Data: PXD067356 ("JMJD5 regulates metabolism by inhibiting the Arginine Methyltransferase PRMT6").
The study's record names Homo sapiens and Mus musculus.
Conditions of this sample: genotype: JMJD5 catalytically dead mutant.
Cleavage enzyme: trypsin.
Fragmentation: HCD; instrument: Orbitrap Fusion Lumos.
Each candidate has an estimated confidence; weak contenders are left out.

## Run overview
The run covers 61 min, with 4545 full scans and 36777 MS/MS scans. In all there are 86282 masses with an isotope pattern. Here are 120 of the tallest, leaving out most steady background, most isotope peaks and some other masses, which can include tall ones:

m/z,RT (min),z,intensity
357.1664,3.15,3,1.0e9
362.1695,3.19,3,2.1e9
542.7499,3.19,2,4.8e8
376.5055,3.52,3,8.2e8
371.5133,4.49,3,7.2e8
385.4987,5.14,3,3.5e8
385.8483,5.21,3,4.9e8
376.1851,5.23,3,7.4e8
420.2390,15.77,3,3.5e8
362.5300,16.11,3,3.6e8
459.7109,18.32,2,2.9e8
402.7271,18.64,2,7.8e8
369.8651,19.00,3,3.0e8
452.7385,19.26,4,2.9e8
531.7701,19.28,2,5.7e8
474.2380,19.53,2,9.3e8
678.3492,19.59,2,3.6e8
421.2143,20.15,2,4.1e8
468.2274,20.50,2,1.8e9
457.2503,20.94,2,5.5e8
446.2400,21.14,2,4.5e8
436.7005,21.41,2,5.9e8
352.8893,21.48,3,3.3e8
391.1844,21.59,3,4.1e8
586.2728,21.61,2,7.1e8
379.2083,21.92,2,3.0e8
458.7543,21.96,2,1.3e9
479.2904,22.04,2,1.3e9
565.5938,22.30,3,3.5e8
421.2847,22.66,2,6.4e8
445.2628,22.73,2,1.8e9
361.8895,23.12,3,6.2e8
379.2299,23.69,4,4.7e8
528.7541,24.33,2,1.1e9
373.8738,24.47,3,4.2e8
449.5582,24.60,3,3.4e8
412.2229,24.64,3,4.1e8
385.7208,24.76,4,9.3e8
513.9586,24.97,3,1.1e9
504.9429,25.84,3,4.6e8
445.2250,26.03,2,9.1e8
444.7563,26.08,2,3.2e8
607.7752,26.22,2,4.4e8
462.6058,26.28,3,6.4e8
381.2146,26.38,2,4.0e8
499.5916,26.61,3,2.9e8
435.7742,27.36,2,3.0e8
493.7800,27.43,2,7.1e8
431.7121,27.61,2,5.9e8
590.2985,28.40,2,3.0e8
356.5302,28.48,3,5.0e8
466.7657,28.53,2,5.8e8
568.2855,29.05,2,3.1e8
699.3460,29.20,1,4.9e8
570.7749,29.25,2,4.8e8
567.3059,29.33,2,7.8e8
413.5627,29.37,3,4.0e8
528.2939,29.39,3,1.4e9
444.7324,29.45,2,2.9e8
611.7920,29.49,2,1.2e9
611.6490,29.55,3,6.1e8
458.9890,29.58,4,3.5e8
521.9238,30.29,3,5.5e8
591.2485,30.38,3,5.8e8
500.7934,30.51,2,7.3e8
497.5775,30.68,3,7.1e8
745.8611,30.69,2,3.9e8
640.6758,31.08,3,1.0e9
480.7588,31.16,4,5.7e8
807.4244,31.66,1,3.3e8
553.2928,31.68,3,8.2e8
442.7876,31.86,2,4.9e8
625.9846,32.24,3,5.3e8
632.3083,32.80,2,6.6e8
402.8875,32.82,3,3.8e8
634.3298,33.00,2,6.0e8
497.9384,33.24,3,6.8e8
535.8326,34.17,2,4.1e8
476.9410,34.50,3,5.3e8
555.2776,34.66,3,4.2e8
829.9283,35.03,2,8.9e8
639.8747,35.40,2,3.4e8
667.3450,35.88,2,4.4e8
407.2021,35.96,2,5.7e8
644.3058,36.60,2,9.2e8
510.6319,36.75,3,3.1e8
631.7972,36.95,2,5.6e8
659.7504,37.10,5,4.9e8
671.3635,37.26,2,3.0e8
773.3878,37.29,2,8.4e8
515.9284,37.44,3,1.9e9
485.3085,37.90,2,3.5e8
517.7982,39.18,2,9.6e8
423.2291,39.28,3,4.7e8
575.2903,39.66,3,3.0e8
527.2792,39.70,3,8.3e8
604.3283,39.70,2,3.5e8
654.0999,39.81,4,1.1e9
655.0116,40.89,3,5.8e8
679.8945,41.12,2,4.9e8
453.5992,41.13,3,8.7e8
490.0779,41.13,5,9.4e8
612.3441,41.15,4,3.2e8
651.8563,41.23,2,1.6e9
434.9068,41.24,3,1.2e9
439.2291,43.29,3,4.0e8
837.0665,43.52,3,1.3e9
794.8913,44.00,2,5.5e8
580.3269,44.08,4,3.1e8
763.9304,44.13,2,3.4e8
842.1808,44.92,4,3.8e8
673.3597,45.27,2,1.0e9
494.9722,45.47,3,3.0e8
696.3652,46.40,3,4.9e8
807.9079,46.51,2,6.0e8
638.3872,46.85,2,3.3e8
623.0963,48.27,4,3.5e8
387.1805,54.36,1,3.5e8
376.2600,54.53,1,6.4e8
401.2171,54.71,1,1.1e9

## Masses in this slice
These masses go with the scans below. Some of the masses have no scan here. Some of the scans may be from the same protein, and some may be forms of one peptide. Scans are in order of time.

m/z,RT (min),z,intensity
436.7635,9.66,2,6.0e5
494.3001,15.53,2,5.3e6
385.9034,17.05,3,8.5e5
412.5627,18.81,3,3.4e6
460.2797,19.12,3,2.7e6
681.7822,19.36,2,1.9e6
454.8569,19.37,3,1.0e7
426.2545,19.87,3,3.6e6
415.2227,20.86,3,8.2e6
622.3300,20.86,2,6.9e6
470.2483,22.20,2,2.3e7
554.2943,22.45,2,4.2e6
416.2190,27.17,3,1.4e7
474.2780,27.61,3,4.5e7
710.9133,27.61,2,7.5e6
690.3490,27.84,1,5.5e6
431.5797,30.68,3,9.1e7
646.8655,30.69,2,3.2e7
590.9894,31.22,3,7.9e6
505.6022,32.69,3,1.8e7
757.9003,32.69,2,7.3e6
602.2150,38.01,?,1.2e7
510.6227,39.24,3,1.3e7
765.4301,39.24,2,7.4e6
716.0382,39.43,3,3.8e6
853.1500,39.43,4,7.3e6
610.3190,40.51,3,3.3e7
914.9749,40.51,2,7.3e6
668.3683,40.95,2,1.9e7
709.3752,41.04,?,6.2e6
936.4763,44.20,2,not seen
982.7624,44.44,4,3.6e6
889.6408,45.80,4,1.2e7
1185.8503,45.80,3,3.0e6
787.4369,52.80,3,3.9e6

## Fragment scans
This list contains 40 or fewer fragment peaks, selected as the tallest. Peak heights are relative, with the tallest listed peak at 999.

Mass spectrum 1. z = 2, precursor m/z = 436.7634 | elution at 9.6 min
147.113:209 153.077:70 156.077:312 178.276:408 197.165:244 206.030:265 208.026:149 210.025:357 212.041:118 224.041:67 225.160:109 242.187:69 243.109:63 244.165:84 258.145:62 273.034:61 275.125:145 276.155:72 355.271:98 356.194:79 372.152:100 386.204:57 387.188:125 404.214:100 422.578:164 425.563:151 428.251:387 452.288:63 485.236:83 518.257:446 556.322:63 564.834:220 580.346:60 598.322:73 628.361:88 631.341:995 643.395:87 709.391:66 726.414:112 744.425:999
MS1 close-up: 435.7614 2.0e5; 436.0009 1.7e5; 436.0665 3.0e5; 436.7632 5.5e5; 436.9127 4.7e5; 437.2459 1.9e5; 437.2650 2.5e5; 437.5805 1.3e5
Explained peaks: 744.425 y6, 631.341 y5, 518.257 y4, 428.251 p-NH3++, 147.113 y1, 387.188 y3-NH3, 726.414 b6, 225.160 b2-NH3, 404.214 y3, 372.152 int NQE, 355.271 b3, 485.236 int INQE, 356.194 int INQ, 276.155 y2, 242.187 b2, 709.391 b6-NH3, 452.288 b4-NH3, 243.109 int NQ, 258.145 y2-H2O, 580.346 b5-NH3, 386.204 y3-H2O
Proposed peptide: KLINQEK (low) / KLLNQEK (low)
These differ only by I and L, which have the same mass.
Protein: ATP-dependent DNA/RNA helicase DHX36 (DHX36, Q9H2U1)

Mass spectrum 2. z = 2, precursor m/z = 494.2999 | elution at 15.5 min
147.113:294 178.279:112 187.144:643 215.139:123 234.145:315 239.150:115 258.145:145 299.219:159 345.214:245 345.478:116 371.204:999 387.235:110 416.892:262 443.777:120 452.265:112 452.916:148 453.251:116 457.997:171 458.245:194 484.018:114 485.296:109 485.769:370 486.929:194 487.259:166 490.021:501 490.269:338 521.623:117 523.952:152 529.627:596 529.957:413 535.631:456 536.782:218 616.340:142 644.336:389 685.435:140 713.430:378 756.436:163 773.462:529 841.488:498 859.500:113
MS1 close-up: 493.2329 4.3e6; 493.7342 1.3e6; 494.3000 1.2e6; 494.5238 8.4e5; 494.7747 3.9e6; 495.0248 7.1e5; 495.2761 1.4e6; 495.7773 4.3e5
Explained peaks: 187.144 a2, 773.462 y6, 841.488 b7, 713.430 b6, 147.113 y1, 756.436 y6-NH3, 258.145 y2-NH3, 685.435 a6, 215.139 b2, 443.777 y7++, 387.235 y6++, 485.296 p-H2O++
Proposed peptide: TLQRTLQK (very high)
Protein: U4/U6 small nuclear ribonucleoprotein Prp31 (PRPF31, Q8WWY3)

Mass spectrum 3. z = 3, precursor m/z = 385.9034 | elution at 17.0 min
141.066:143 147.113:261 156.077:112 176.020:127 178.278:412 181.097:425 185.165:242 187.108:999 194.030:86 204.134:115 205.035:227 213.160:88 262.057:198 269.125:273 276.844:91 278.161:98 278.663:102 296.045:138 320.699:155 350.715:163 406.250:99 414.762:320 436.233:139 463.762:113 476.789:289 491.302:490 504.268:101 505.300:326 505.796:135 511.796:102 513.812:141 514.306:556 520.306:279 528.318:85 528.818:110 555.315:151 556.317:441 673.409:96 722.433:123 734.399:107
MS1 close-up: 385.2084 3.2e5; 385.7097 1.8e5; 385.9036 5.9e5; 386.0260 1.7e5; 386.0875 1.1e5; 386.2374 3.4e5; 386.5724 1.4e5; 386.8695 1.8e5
Explained peaks: 187.108 y2-NH3, 505.300 b9++, 414.762 y7++, 476.789 b8++, 520.306 y9-NH3++, 147.113 y1, 185.165 a2, 320.699 b5++, 722.433 b6-NH3, 204.134 y2, 463.762 y8-NH3++, 528.818 y9++, 406.250 y7-NH3++, 276.844 y7+++, 213.160 b2
Proposed peptide: VLDRRVVNGK (very high)
Protein: Chromobox protein homolog 3 (CBX3, Q13185)

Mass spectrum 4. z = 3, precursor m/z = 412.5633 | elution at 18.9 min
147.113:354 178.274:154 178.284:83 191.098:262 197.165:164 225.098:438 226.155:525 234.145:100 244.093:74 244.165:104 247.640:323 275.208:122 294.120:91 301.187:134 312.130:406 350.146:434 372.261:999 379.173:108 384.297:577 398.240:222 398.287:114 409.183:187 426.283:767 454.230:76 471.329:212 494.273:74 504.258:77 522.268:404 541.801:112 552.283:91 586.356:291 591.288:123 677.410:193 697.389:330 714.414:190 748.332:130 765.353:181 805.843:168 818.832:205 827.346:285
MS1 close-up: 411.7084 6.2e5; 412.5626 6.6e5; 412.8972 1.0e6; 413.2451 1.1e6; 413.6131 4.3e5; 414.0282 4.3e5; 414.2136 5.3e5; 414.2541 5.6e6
Explained peaks: 372.261 y3, 226.155 int PK, 225.098 b2, 312.130 b3, 522.268 b5, 147.113 y1, 697.389 y6-NH3, 586.356 y5, 471.329 y4, 714.414 y6, 409.183 b4, 765.353 b7, 748.332 b7-NH3, 275.208 y2, 294.120 b3-H2O, 504.258 b5-H2O, 454.230 int PIQD, 494.273 a5, 244.093 int QD
Proposed peptide: SHSPIQDVPKK (very high)
Protein: E3 ubiquitin-protein ligase TRAIP (TRAIP, Q9BWF2)

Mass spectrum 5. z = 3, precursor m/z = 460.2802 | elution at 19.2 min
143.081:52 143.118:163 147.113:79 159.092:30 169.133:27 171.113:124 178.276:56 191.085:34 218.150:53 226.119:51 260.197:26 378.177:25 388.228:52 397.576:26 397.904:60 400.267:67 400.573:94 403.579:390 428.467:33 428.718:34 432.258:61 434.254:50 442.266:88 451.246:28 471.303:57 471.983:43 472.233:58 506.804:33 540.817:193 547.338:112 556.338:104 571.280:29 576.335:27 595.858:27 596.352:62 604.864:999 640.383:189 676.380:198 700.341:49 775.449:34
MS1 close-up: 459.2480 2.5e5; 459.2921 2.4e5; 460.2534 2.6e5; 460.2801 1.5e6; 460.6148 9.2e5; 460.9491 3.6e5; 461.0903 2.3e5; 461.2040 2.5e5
Explained peaks: 604.864 y11++, 403.579 y11+++, 640.383 y12++, 143.118 a2, 171.113 b2, 547.338 y10-H2O++, 556.338 y10++, 147.113 y1, 400.267 y3, 596.352 y11-NH3++, 471.303 y4, 506.804 y9++, 595.858 y11-H2O++
Proposed peptide: VAPVRVGTQAPRK (very high)
Protein: Treacle protein (TCOF1, Q13428)

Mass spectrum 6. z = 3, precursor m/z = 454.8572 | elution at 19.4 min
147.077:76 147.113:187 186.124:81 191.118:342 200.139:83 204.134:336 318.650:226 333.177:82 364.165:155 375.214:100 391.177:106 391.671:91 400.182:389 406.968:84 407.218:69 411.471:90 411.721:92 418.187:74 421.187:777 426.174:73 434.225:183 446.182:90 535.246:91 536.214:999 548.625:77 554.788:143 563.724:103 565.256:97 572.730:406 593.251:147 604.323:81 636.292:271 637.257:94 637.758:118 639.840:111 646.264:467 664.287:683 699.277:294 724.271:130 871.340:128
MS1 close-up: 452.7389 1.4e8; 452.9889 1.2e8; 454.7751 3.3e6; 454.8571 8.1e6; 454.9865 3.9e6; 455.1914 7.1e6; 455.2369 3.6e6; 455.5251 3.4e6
Explained peaks: 536.214 y5, 421.187 y4, 664.287 b5, 646.264 y10++, 572.730 y9++, 191.118 a2, 204.134 y2, 699.277 y6, 636.292 a5, 147.113 y1, 364.165 y3, 593.251 int FRC[+57.0215]E, 637.758 y10-H2O++ 13C, 563.724 y9-H2O++, 375.214 b3, 637.257 y10-H2O++, 535.246 b4, 446.182 int RC[+57.0215]E, 186.124 y2-H2O
Proposed peptide: AFRC[+57.0215]EYDGC[+57.0215]GK (very high)
Protein: Zinc finger protein 143 (ZNF143, P52747)

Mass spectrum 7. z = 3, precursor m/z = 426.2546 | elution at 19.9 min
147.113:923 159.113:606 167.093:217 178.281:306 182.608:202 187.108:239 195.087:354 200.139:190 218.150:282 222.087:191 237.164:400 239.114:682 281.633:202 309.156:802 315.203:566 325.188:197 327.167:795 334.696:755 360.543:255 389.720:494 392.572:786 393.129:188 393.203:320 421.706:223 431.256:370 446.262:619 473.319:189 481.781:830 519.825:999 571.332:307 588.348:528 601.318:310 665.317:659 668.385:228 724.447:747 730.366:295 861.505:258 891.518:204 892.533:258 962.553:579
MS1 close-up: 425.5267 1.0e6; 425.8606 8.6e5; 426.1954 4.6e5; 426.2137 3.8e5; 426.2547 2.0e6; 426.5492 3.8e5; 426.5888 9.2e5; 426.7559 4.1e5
Explained peaks: 519.825 y10++, 147.113 y1, 481.781 b9++, 392.572 y11+++, 239.114 b2, 446.262 b8++, 962.553 b9, 315.203 y3, 389.720 b7++, 218.150 y2, 891.518 b8, 200.139 y2-H2O
Proposed peptide: THQIRAALAPAK (very high)
Protein: Treacle protein (TCOF1, Q13428)

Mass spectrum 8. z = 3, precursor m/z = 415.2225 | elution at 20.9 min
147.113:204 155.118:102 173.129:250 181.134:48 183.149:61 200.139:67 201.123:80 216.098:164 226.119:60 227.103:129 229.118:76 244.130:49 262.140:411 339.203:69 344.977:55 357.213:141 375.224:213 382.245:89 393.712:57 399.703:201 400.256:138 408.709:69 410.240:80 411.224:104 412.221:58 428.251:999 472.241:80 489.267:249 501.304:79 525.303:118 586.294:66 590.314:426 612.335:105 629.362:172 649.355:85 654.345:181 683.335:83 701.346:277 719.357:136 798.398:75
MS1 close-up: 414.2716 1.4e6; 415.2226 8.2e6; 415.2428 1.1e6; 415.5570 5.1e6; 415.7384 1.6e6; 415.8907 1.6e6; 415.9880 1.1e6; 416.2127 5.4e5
Explained peaks: 428.251 b4, 590.314 y5, 262.140 y2, 701.346 y6-H2O, 489.267 y4, 375.224 y3, 147.113 y1, 399.703 y7-H2O++, 654.345 b6, 216.098 int TN, 357.213 b3, 400.256 a4, 719.357 y6, 227.103 int PE, 525.303 b5, 411.224 b4-NH3, 410.240 b4-H2O, 201.123 int VE-CO, 472.241 y4-NH3, 229.118 int VE, 798.398 y7-H2O, 408.709 y7++, 339.203 b3-H2O, 244.130 y2-H2O
Proposed peptide: KVEAPETNIDK (very high)
Protein: Zinc finger CCCH domain-containing protein 11A (ZC3H11A, O75152)

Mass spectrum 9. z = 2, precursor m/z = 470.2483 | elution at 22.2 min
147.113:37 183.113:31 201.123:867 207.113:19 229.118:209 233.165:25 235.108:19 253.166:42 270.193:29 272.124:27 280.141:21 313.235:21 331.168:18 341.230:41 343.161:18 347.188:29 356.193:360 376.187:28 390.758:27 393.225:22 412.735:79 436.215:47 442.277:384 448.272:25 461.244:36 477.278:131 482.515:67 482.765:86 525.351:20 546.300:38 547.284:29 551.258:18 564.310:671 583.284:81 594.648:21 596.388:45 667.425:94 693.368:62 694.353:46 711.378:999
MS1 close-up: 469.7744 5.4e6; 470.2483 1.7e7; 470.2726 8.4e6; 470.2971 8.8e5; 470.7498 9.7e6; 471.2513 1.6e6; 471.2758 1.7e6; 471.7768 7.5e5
Explained peaks: 711.378 y6, 201.123 a2, 564.310 y5, 356.193 y6++, 229.118 b2, 477.278 y4, 412.735 y7++, 693.368 y6-H2O, 694.353 y6-NH3, 546.300 y5-H2O, 147.113 y1, 461.244 p-H2O++, 547.284 y5-NH3, 347.188 y6-H2O++, 376.187 b3, 235.108 int FS, 207.113 int FS-CO
Proposed peptide: DLFSSRSK (very high)
Protein: E3 ubiquitin-protein ligase TRAIP (TRAIP, Q9BWF2)

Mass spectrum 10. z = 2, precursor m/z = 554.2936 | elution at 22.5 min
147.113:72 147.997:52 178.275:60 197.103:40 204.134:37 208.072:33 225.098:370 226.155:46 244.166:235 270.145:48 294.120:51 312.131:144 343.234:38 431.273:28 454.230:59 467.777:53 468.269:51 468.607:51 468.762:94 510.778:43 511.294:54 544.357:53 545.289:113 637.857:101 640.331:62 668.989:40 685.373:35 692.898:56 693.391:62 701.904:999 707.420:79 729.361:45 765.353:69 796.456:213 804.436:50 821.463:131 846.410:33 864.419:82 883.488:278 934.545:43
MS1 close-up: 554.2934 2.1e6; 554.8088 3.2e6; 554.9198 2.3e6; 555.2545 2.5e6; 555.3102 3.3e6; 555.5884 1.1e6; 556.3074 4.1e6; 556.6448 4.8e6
Compared with scan 4, the neutral mass is about 128.10 Da lighter. Recurring here: that scan's b2, b3, b7 and y1. Shifted by that mass: that scan's y3 to 244.166 (y2 here), y4 to 343.234 (y3 here).
Explained peaks: 225.098 b2, 883.488 y8, 244.166 y2, 796.456 y7, 312.131 b3, 545.289 p-H2O++, 864.419 b8, 147.113 y1, 765.353 b7, 454.230 int PIQD, 294.120 b3-H2O, 226.155 y2-H2O, 510.778 y9++, 197.103 a2, 343.234 y3, 846.410 b8-H2O
Proposed peptide: SHSPIQDVPK (very high)
Protein: E3 ubiquitin-protein ligase TRAIP (TRAIP, Q9BWF2)

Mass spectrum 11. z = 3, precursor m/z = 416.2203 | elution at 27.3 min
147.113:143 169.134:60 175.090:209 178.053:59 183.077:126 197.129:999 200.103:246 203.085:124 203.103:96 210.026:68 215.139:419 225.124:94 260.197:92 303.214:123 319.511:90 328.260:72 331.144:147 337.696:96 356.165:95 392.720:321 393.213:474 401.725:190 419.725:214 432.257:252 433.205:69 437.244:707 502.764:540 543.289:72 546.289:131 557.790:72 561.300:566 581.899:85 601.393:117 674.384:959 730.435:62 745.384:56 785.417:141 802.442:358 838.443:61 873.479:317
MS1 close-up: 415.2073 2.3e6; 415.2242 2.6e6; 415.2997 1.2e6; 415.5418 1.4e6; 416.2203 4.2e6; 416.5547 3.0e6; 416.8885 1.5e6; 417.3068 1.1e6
Explained peaks: 674.384 y5, 437.244 y7++, 561.300 y4, 502.764 y8++, 393.213 y6-NH3++, 215.139 a2, 802.442 y6, 392.720 y6-H2O++, 873.479 y7, 432.257 y3, 200.103 int AQ, 175.090 int MA-CO, 401.725 y6++, 331.144 int MAQ, 147.113 y1, 785.417 y6-NH3, 203.085 int MA, 303.214 y2, 337.696 y5++, 356.165 b3-H2O, 225.124 b2-H2O, 543.289 y4-H2O
Proposed peptide: EIMAQLEERK (very high)
Protein: Roquin-1 (RC3H1, Q5TC82)

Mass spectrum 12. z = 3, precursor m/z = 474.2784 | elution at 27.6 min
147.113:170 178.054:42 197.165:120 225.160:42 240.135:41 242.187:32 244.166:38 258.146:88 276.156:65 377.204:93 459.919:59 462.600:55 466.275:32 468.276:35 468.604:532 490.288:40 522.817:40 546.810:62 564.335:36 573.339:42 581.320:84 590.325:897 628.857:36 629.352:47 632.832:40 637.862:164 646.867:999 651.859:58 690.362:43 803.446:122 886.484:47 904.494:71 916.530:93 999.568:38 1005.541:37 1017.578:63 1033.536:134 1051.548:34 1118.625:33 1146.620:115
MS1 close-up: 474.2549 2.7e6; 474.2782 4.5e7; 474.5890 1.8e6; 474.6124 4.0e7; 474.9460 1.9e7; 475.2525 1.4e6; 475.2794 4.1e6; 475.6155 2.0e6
Explained peaks: 646.867 y11++, 590.325 y10++, 468.604 p-NH3+++, 147.113 y1, 637.862 b11++, 377.204 y3, 258.146 y2-H2O, 581.320 y10-H2O++, 276.156 y2, 546.810 y9++, 629.352 b11-NH3++, 573.339 b10++, 225.160 b2-NH3, 522.817 b9++, 490.288 y4, 564.335 b10-H2O++, 628.857 b11-H2O++, 468.276 p-H2O+++, 242.187 b2, 466.275 b8++
Proposed peptide: KLSMTRTLLTEK (very high)
Protein: General transcription factor 3C polypeptide 6 (GTF3C6, Q969F1)

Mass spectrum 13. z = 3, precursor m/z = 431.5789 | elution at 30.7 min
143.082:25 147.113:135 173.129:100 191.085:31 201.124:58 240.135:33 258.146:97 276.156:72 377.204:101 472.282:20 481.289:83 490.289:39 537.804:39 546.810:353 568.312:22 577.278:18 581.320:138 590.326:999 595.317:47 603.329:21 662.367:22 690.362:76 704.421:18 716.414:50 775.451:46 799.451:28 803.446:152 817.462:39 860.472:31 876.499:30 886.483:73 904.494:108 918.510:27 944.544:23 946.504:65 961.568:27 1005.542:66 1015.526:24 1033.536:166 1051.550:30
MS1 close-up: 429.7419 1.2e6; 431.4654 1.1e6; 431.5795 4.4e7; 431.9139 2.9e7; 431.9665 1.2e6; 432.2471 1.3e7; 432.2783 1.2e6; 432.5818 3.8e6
Against scan 12, the neutral mass is about 128.10 Da lighter. Recurring here: scan 12's y1, y2, y3, y4, y9++ and y10++.
Explained peaks: 590.326 y10++, 546.810 y9++, 803.446 b7, 581.320 y10-H2O++, 147.113 y1, 377.204 y3, 173.129 a2, 258.146 y2-H2O, 481.289 y8++, 690.362 b6, 276.156 y2, 201.124 b2, 775.451 a7, 490.289 y4, 537.804 y9-H2O++, 961.568 y8, 944.544 y8-NH3, 662.367 a6, 472.282 y4-H2O, 704.421 y6
Proposed peptide: LSMTRTLLTEK (very high)
Protein: General transcription factor 3C polypeptide 6 (GTF3C6, Q969F1)

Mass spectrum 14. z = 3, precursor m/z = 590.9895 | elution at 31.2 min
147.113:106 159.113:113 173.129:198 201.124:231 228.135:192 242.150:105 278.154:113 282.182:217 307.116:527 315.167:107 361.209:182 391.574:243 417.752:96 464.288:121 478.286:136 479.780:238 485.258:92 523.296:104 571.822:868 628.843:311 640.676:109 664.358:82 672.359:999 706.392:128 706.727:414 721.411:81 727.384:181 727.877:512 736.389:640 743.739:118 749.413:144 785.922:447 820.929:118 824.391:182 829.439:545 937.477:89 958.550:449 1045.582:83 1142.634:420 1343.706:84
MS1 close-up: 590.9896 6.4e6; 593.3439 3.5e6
Explained peaks: 672.359 y12++, 571.822 y10++, 736.389 y13++, 829.439 y15++, 727.877 y13-NH3++, 958.550 y8, 785.922 y14++, 1142.634 y10, 628.843 y11++, 479.780 y8++, 201.124 b2, 282.182 b3-H2O, 173.129 a2, 228.135 int VQ, 727.384 y13-H2O++, 820.929 y15-NH3++, 278.154 y2, 315.167 int SVQ, 147.113 y1, 242.150 int QL, 523.296 y9++, 1343.706 y12, 1045.582 y9
Proposed peptide: LSVQSNPSPQLRSVMK (very high)
Protein: Zinc finger CCCH domain-containing protein 11A (ZC3H11A, O75152) (or a close relative)

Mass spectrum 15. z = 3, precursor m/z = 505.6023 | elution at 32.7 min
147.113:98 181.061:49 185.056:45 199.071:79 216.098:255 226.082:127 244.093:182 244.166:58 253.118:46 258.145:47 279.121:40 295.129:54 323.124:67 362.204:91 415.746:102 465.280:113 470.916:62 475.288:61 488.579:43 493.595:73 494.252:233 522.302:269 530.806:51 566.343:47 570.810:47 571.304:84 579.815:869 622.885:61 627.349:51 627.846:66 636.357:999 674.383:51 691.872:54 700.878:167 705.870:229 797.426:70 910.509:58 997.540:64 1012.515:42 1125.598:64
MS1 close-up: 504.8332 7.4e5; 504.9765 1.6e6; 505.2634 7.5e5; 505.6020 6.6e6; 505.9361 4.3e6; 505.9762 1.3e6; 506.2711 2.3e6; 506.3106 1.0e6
Explained peaks: 636.357 y11++, 579.815 y10++, 522.302 y9++, 216.098 a2, 244.093 b2, 700.878 y12++, 226.082 b2-H2O, 465.280 y8++, 415.746 y7++, 147.113 y1, 362.204 y3, 571.304 y10-NH3++, 627.846 y11-NH3++, 475.288 y4, 691.872 y12-H2O++, 627.349 y11-H2O++, 674.383 y6, 570.810 y10-H2O++, 258.145 y2-NH3
Proposed peptide: NELDNVRAQLSQK (very high)
Protein: E3 ubiquitin-protein ligase TRAIP (TRAIP, Q9BWF2)

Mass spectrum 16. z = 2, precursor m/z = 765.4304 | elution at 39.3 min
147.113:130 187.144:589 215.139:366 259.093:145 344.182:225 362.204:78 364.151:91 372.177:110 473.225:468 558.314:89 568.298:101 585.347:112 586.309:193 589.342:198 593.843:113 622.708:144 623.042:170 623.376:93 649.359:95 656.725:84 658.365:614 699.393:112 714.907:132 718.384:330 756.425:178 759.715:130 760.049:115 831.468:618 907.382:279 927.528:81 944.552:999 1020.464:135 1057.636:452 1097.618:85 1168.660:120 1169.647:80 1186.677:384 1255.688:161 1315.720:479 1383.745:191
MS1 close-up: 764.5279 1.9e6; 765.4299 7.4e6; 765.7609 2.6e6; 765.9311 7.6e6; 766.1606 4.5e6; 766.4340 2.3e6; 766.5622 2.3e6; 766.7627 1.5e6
Explained peaks: 944.552 y8, 831.468 y7, 658.365 y11++, 187.144 a2, 1315.720 y11, 473.225 b4, 1057.636 y9, 1186.677 y10, 215.139 b2, 718.384 y6, 344.182 b3, 589.342 y5, 586.309 b5, 1383.745 b12, 756.425 p-H2O++, 1255.688 b11, 259.093 int EE, 714.907 y12++, 147.113 y1, 1168.660 b10, 593.843 y10++, 699.393 b6, 372.177 int LEE, 568.298 b5-H2O, 649.359 y11-H2O++, 558.314 a5, 1097.618 b9, 927.528 y8-NH3, 1169.647 y10-NH3, 362.204 y3
Proposed peptide: TLEEILLERASQK (very high)
Protein: Zinc finger CCCH domain-containing protein 11A (ZC3H11A, O75152)

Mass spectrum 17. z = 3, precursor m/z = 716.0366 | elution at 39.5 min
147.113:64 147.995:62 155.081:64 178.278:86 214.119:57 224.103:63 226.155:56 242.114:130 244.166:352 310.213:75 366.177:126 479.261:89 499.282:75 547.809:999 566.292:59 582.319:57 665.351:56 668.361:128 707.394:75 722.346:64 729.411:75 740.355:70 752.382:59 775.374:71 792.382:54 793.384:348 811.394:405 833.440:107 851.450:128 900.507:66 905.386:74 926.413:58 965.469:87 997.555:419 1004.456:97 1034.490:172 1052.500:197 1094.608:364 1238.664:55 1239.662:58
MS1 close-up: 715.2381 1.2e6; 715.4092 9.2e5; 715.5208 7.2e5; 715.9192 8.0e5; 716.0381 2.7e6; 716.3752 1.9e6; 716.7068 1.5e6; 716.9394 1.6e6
Explained peaks: 547.809 y10++, 997.555 y9, 811.394 b8, 1094.608 y10, 244.166 y2, 793.384 b8-H2O, 1052.500 b11, 1034.490 b11-H2O, 242.114 int PGS, 668.361 y13++, 366.177 b3, 479.261 b4, 965.469 b10, 499.282 y9++, 740.355 b7, 900.507 y8, 155.081 int PG, 722.346 b7-H2O, 147.113 y1, 224.103 int PGS-H2O, 566.292 b5, 1239.662 y12 13C, 582.319 y11-H2O++, 226.155 y2-H2O, 665.351 int PPDLLE, 1238.664 y12
Proposed peptide: IDHLSSSAPGSPPDLLESVPK (very high)
Protein: Roquin-1 (RC3H1, Q5TC82)

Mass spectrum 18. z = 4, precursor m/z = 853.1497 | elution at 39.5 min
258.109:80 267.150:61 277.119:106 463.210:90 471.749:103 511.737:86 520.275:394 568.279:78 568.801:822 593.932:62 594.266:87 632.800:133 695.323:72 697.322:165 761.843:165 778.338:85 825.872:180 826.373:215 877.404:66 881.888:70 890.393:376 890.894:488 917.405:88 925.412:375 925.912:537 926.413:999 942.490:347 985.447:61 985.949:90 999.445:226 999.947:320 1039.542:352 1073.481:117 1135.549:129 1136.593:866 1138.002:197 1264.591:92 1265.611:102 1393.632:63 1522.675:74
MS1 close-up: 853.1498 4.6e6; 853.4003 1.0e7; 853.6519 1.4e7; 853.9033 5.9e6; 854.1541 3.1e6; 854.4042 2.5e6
Explained peaks: 926.413 b16++ 13C, 1136.593 y11, 568.801 y11++, 925.912 b16++, 890.894 b15++ 13C, 520.275 y10++, 890.393 b15++, 925.412 b8, 1039.542 y10, 942.490 y9, 999.947 b17++ 13C, 999.445 b17++, 826.373 b14++ 13C, 825.872 b14++, 697.322 b12++, 761.843 b13++, 632.800 b11++, 1135.549 b10, 277.119 int FE, 471.749 y9++, 1264.591 b11, 463.210 b8++, 594.266 b15+++ 13C, 511.737 b9++, 258.109 int EQ, 568.279 b10++, 1522.675 b13, 695.323 b6, 881.888 b15-NH3++, 1393.632 b12, 593.932 b15+++
Proposed peptide: RTAHNDTEPIEEEQEAFFEPPPGQGEDVLK (very high)
Protein: Zinc finger protein 143 (ZNF143, P52747)

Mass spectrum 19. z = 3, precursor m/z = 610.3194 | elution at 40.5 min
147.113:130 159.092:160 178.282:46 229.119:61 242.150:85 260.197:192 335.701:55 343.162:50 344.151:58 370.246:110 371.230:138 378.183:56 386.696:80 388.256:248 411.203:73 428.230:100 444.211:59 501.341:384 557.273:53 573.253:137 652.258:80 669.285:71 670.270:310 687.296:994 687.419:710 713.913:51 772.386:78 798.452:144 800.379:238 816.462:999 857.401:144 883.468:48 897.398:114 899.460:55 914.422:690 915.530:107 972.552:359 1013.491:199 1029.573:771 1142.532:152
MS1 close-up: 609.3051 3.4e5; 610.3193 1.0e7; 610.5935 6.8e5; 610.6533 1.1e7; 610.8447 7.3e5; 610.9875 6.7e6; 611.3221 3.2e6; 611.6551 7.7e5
Explained peaks: 816.462 y6, 687.296 b6, 1029.573 y9, 687.419 y5, 914.422 b9, 501.341 y4, 972.552 y8, 670.270 b6-NH3, 388.256 y3, 800.379 b7, 1013.491 b10, 260.197 y2, 159.092 imm(W), 1142.532 b11, 798.452 y6-H2O, 857.401 b8, 371.230 y3-NH3, 573.253 b5, 147.113 y1, 897.398 b9-NH3, 370.246 y3-H2O, 915.530 y7, 428.230 int WLQ, 242.150 int LQ, 772.386 a7, 669.285 b6-H2O, 229.119 int VE, 444.211 b4, 344.151 b6++, 335.701 y5-NH3++, 557.273 int EWLQ, 343.162 int GGVE
Proposed peptide: KEGEENIGGVEWLQIK (very high)
Protein: General transcription factor 3C polypeptide 6 (GTF3C6, Q969F1)

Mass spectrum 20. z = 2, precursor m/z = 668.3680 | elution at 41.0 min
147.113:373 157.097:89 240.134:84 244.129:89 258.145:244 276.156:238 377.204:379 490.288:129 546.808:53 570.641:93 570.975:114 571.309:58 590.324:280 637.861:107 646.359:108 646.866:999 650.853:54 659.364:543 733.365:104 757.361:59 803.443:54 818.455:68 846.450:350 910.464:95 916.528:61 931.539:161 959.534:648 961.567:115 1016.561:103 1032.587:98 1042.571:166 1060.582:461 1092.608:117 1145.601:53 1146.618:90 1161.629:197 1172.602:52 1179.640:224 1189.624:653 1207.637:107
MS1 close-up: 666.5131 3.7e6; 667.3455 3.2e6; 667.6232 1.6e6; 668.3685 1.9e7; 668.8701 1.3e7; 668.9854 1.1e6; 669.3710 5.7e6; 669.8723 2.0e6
Against scan 13, the neutral mass is about 43.01 Da heavier. Shared peaks include that scan's y1, y2, y3, y4, y8, y9++ and y10++. Shifted by that mass: scan 13's b2 to 244.129, b6 to 733.365, b7 to 846.450.
Explained peaks: 1189.624 b10, 959.534 b8, 659.364 p-H2O++, 1060.582 b9, 377.204 y3, 147.113 y1, 846.450 b7, 590.324 y10++, 258.145 y2-H2O, 276.156 y2, 1179.640 y10, 1161.629 y10-H2O, 1042.571 b9-H2O, 931.539 a8, 490.288 y4, 1092.608 y9, 961.567 y8, 733.365 b6, 1032.587 a9, 157.097 b1, 244.129 b2, 818.455 a7, 546.808 y9++, 1172.602 b10-NH3
Proposed peptide: [+43.0058]-LSMTRTLLTEK (high)
Protein: General transcription factor 3C polypeptide 6 (GTF3C6, Q969F1)

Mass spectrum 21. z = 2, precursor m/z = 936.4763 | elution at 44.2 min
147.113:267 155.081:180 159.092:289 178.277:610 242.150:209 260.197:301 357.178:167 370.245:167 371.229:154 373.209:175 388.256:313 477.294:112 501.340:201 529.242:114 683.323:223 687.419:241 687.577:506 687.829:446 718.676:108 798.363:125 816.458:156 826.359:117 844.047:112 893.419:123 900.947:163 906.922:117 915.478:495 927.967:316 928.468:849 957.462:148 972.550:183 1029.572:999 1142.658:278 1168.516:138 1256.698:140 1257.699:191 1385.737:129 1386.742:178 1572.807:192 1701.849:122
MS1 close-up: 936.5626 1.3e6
Relative to scan 19, the neutral mass is about 43.00 Da heavier. Recurring here: scan 19's y1, y2, y3, y4, y5, y6, y8 and y9.
Explained peaks: 1029.572 y9, 927.967 p-NH3++, 388.256 y3, 260.197 y2, 159.092 imm(W), 1142.658 y10, 147.113 y1, 687.419 y5, 242.150 int LQ, 501.340 y4, 1257.699 y11 13C, 972.550 y8, 1386.742 y12 13C, 370.245 y3-H2O, 357.178 int ENI, 816.458 y6, 371.229 y3-NH3, 1256.698 y11, 1168.516 b11-NH3, 1385.737 y12, 826.359 b7-NH3
Proposed peptide: [+43.0058]-KEGEENIGGVEWLQIK (high)
Protein: General transcription factor 3C polypeptide 6 (GTF3C6, Q969F1)

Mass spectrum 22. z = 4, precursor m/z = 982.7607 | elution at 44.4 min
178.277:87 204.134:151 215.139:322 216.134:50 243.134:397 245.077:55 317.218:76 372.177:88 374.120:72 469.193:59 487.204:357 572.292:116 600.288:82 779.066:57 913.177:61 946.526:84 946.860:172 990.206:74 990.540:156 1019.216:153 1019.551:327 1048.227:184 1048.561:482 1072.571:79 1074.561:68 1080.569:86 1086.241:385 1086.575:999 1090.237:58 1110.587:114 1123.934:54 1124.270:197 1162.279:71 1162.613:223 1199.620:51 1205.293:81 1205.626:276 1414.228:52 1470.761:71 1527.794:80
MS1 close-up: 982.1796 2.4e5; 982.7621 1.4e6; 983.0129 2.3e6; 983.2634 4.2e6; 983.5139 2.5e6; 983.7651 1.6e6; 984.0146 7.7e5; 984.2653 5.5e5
Explained peaks: no assignments
Proposed peptide: unidentified

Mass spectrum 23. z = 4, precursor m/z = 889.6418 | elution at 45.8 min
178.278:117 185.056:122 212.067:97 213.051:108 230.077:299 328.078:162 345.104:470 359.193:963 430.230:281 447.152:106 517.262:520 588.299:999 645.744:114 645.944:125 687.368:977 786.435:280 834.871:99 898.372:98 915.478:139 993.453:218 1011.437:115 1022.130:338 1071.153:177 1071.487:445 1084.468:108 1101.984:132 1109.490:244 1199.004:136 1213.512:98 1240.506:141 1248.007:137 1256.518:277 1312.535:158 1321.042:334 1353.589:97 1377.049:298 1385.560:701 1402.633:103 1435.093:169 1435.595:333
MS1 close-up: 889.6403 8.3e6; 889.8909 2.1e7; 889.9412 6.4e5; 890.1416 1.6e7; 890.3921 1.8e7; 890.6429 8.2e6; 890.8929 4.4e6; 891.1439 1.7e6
Explained peaks: 588.299 y6, 687.368 y7, 359.193 y3, 1385.560 b22++, 517.262 y5, 345.104 b3, 1071.487 y27+++ 13C, 1022.130 y26+++, 1321.042 b21++, 1435.595 b23++ 13C, 230.077 b2, 1377.049 b22-NH3++, 430.230 y4, 786.435 y8, 1256.518 b20++, 1109.490 y28+++, 1071.153 y27+++, 1435.093 b23++, 328.078 b3-NH3, 1312.535 b21-NH3++, 1240.506 b10, 915.478 y9, 1248.007 b20-NH3++, 1199.004 b19++, 1101.984 y19++, 213.051 b2-NH3, 1402.633 y13, 834.871 y15++, 898.372 b7, 1353.589 b11, 212.067 b2-H2O
Proposed peptide: DNDFSYRPNMIC[+57.0215]NFLHENEDEEVVASAPDK (very high)
Protein: General transcription factor 3C polypeptide 6 (GTF3C6, Q969F1)

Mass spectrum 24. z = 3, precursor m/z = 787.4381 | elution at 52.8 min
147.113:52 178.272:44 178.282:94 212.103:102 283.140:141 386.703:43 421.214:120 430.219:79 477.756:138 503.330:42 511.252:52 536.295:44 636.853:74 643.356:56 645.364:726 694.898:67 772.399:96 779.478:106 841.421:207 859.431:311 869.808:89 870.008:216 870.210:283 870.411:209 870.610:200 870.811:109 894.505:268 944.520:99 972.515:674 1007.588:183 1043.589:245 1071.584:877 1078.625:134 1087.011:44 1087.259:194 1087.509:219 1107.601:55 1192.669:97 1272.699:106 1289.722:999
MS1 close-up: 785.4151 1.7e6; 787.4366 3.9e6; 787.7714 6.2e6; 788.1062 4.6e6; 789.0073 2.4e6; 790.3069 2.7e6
Explained peaks: 1289.722 y11, 1071.584 b9, 645.364 y11++, 972.515 b8, 859.431 b7, 894.505 y7, 1043.589 a9, 841.421 b7-H2O, 1007.588 y8, 283.140 int PNA, 477.756 b8-H2O++, 1078.625 y9, 421.214 b7-H2O++, 1272.699 y11-NH3, 779.478 y6, 212.103 int PN, 944.520 a8, 1192.669 y10, 772.399 b6, 430.219 b7++, 636.853 y11-NH3++, 694.898 y12++, 643.356 b5, 1107.601 b19++, 511.252 int PNALD, 147.113 y1, 536.295 b9++, 386.703 b6++, 503.330 y4
Proposed peptide: RFPELESLVPNALDYIRTVK (very high)
Protein: U4/U6 small nuclear ribonucleoprotein Prp31 (PRPF31, Q8WWY3)

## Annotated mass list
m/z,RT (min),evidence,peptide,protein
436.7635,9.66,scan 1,KLINQEK (I or L uncertain),DHX36
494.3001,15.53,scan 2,TLQRTLQK,PRPF31
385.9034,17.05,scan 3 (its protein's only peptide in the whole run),VLDRRVVNGK,CBX3 (rests on one peptide)
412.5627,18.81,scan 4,SHSPIQDVPKK,TRAIP
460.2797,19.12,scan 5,VAPVRVGTQAPRK,TCOF1
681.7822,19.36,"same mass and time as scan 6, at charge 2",AFRC[+57.0215]EYDGC[+57.0215]GK,ZNF143
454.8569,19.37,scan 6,AFRC[+57.0215]EYDGC[+57.0215]GK,ZNF143
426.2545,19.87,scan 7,THQIRAALAPAK,TCOF1
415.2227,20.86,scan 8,KVEAPETNIDK,ZC3H11A
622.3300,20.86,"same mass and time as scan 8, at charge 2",KVEAPETNIDK,ZC3H11A
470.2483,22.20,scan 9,DLFSSRSK,TRAIP
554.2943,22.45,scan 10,SHSPIQDVPK,TRAIP
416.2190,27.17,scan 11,EIMAQLEERK,RC3H1
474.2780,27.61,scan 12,KLSMTRTLLTEK,GTF3C6
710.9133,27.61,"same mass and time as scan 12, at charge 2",KLSMTRTLLTEK,GTF3C6
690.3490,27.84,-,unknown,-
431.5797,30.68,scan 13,LSMTRTLLTEK,GTF3C6
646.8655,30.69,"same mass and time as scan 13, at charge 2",LSMTRTLLTEK,GTF3C6
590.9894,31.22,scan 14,LSVQSNPSPQLRSVMK,ZC3H11A (or a close relative)
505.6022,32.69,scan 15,NELDNVRAQLSQK,TRAIP
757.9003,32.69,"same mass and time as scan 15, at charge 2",NELDNVRAQLSQK,TRAIP
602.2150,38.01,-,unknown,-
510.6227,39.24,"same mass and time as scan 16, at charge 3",TLEEILLERASQK,ZC3H11A
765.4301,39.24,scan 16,TLEEILLERASQK,ZC3H11A
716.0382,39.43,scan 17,IDHLSSSAPGSPPDLLESVPK,RC3H1
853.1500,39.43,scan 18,RTAHNDTEPIEEEQEAFFEPPPGQGEDVLK,ZNF143
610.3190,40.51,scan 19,KEGEENIGGVEWLQIK,GTF3C6
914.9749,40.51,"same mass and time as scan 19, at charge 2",KEGEENIGGVEWLQIK,GTF3C6
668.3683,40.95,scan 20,[+43.0058]-LSMTRTLLTEK,GTF3C6
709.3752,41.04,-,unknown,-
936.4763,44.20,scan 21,[+43.0058]-KEGEENIGGVEWLQIK,GTF3C6
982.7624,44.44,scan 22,unknown,-
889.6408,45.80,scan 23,DNDFSYRPNMIC[+57.0215]NFLHENEDEEVVASAPDK,GTF3C6
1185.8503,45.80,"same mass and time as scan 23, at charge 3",DNDFSYRPNMIC[+57.0215]NFLHENEDEEVVASAPDK,GTF3C6
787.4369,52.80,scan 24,RFPELESLVPNALDYIRTVK,PRPF31

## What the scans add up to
- Scans 2 and 24: 2 peptides of U4/U6 small nuclear ribonucleoprotein Prp31 (PRPF31, Q8WWY3). These scans cover residues 121-140 and 423-430 of its 499 residues.
- Scans 4, 9, 10 and 15: 4 peptides of E3 ubiquitin-protein ligase TRAIP (TRAIP, Q9BWF2). These scans cover residues 81-93, 228-235 and 345-355 of its 469 residues.
- Scans 5 and 7: 2 peptides of Treacle protein (TCOF1, Q13428). These scans cover residues 656-668 and 893-904 of its 1488 residues.
- Scans 6 and 18: 2 peptides of Zinc finger protein 143 (ZNF143, P52747). These scans cover residues 236-246 and 437-466 of its 638 residues.
- Scans 8, 14 and 16: 3 peptides of Zinc finger CCCH domain-containing protein 11A (ZC3H11A, O75152). These scans cover residues 125-140, 310-320 and 360-372 of its 810 residues. 1 of the peptides could also come from a close relative.
- Scans 11 and 17: 2 peptides of Roquin-1 (RC3H1, Q5TC82). These scans cover residues 525-545 and 760-769 of its 1133 residues.
- Scans 12, 13, 19, 20, 21 and 23: 4 peptides of General transcription factor 3C polypeptide 6 (GTF3C6, Q969F1). These scans cover residues 102-159 of its 213 residues.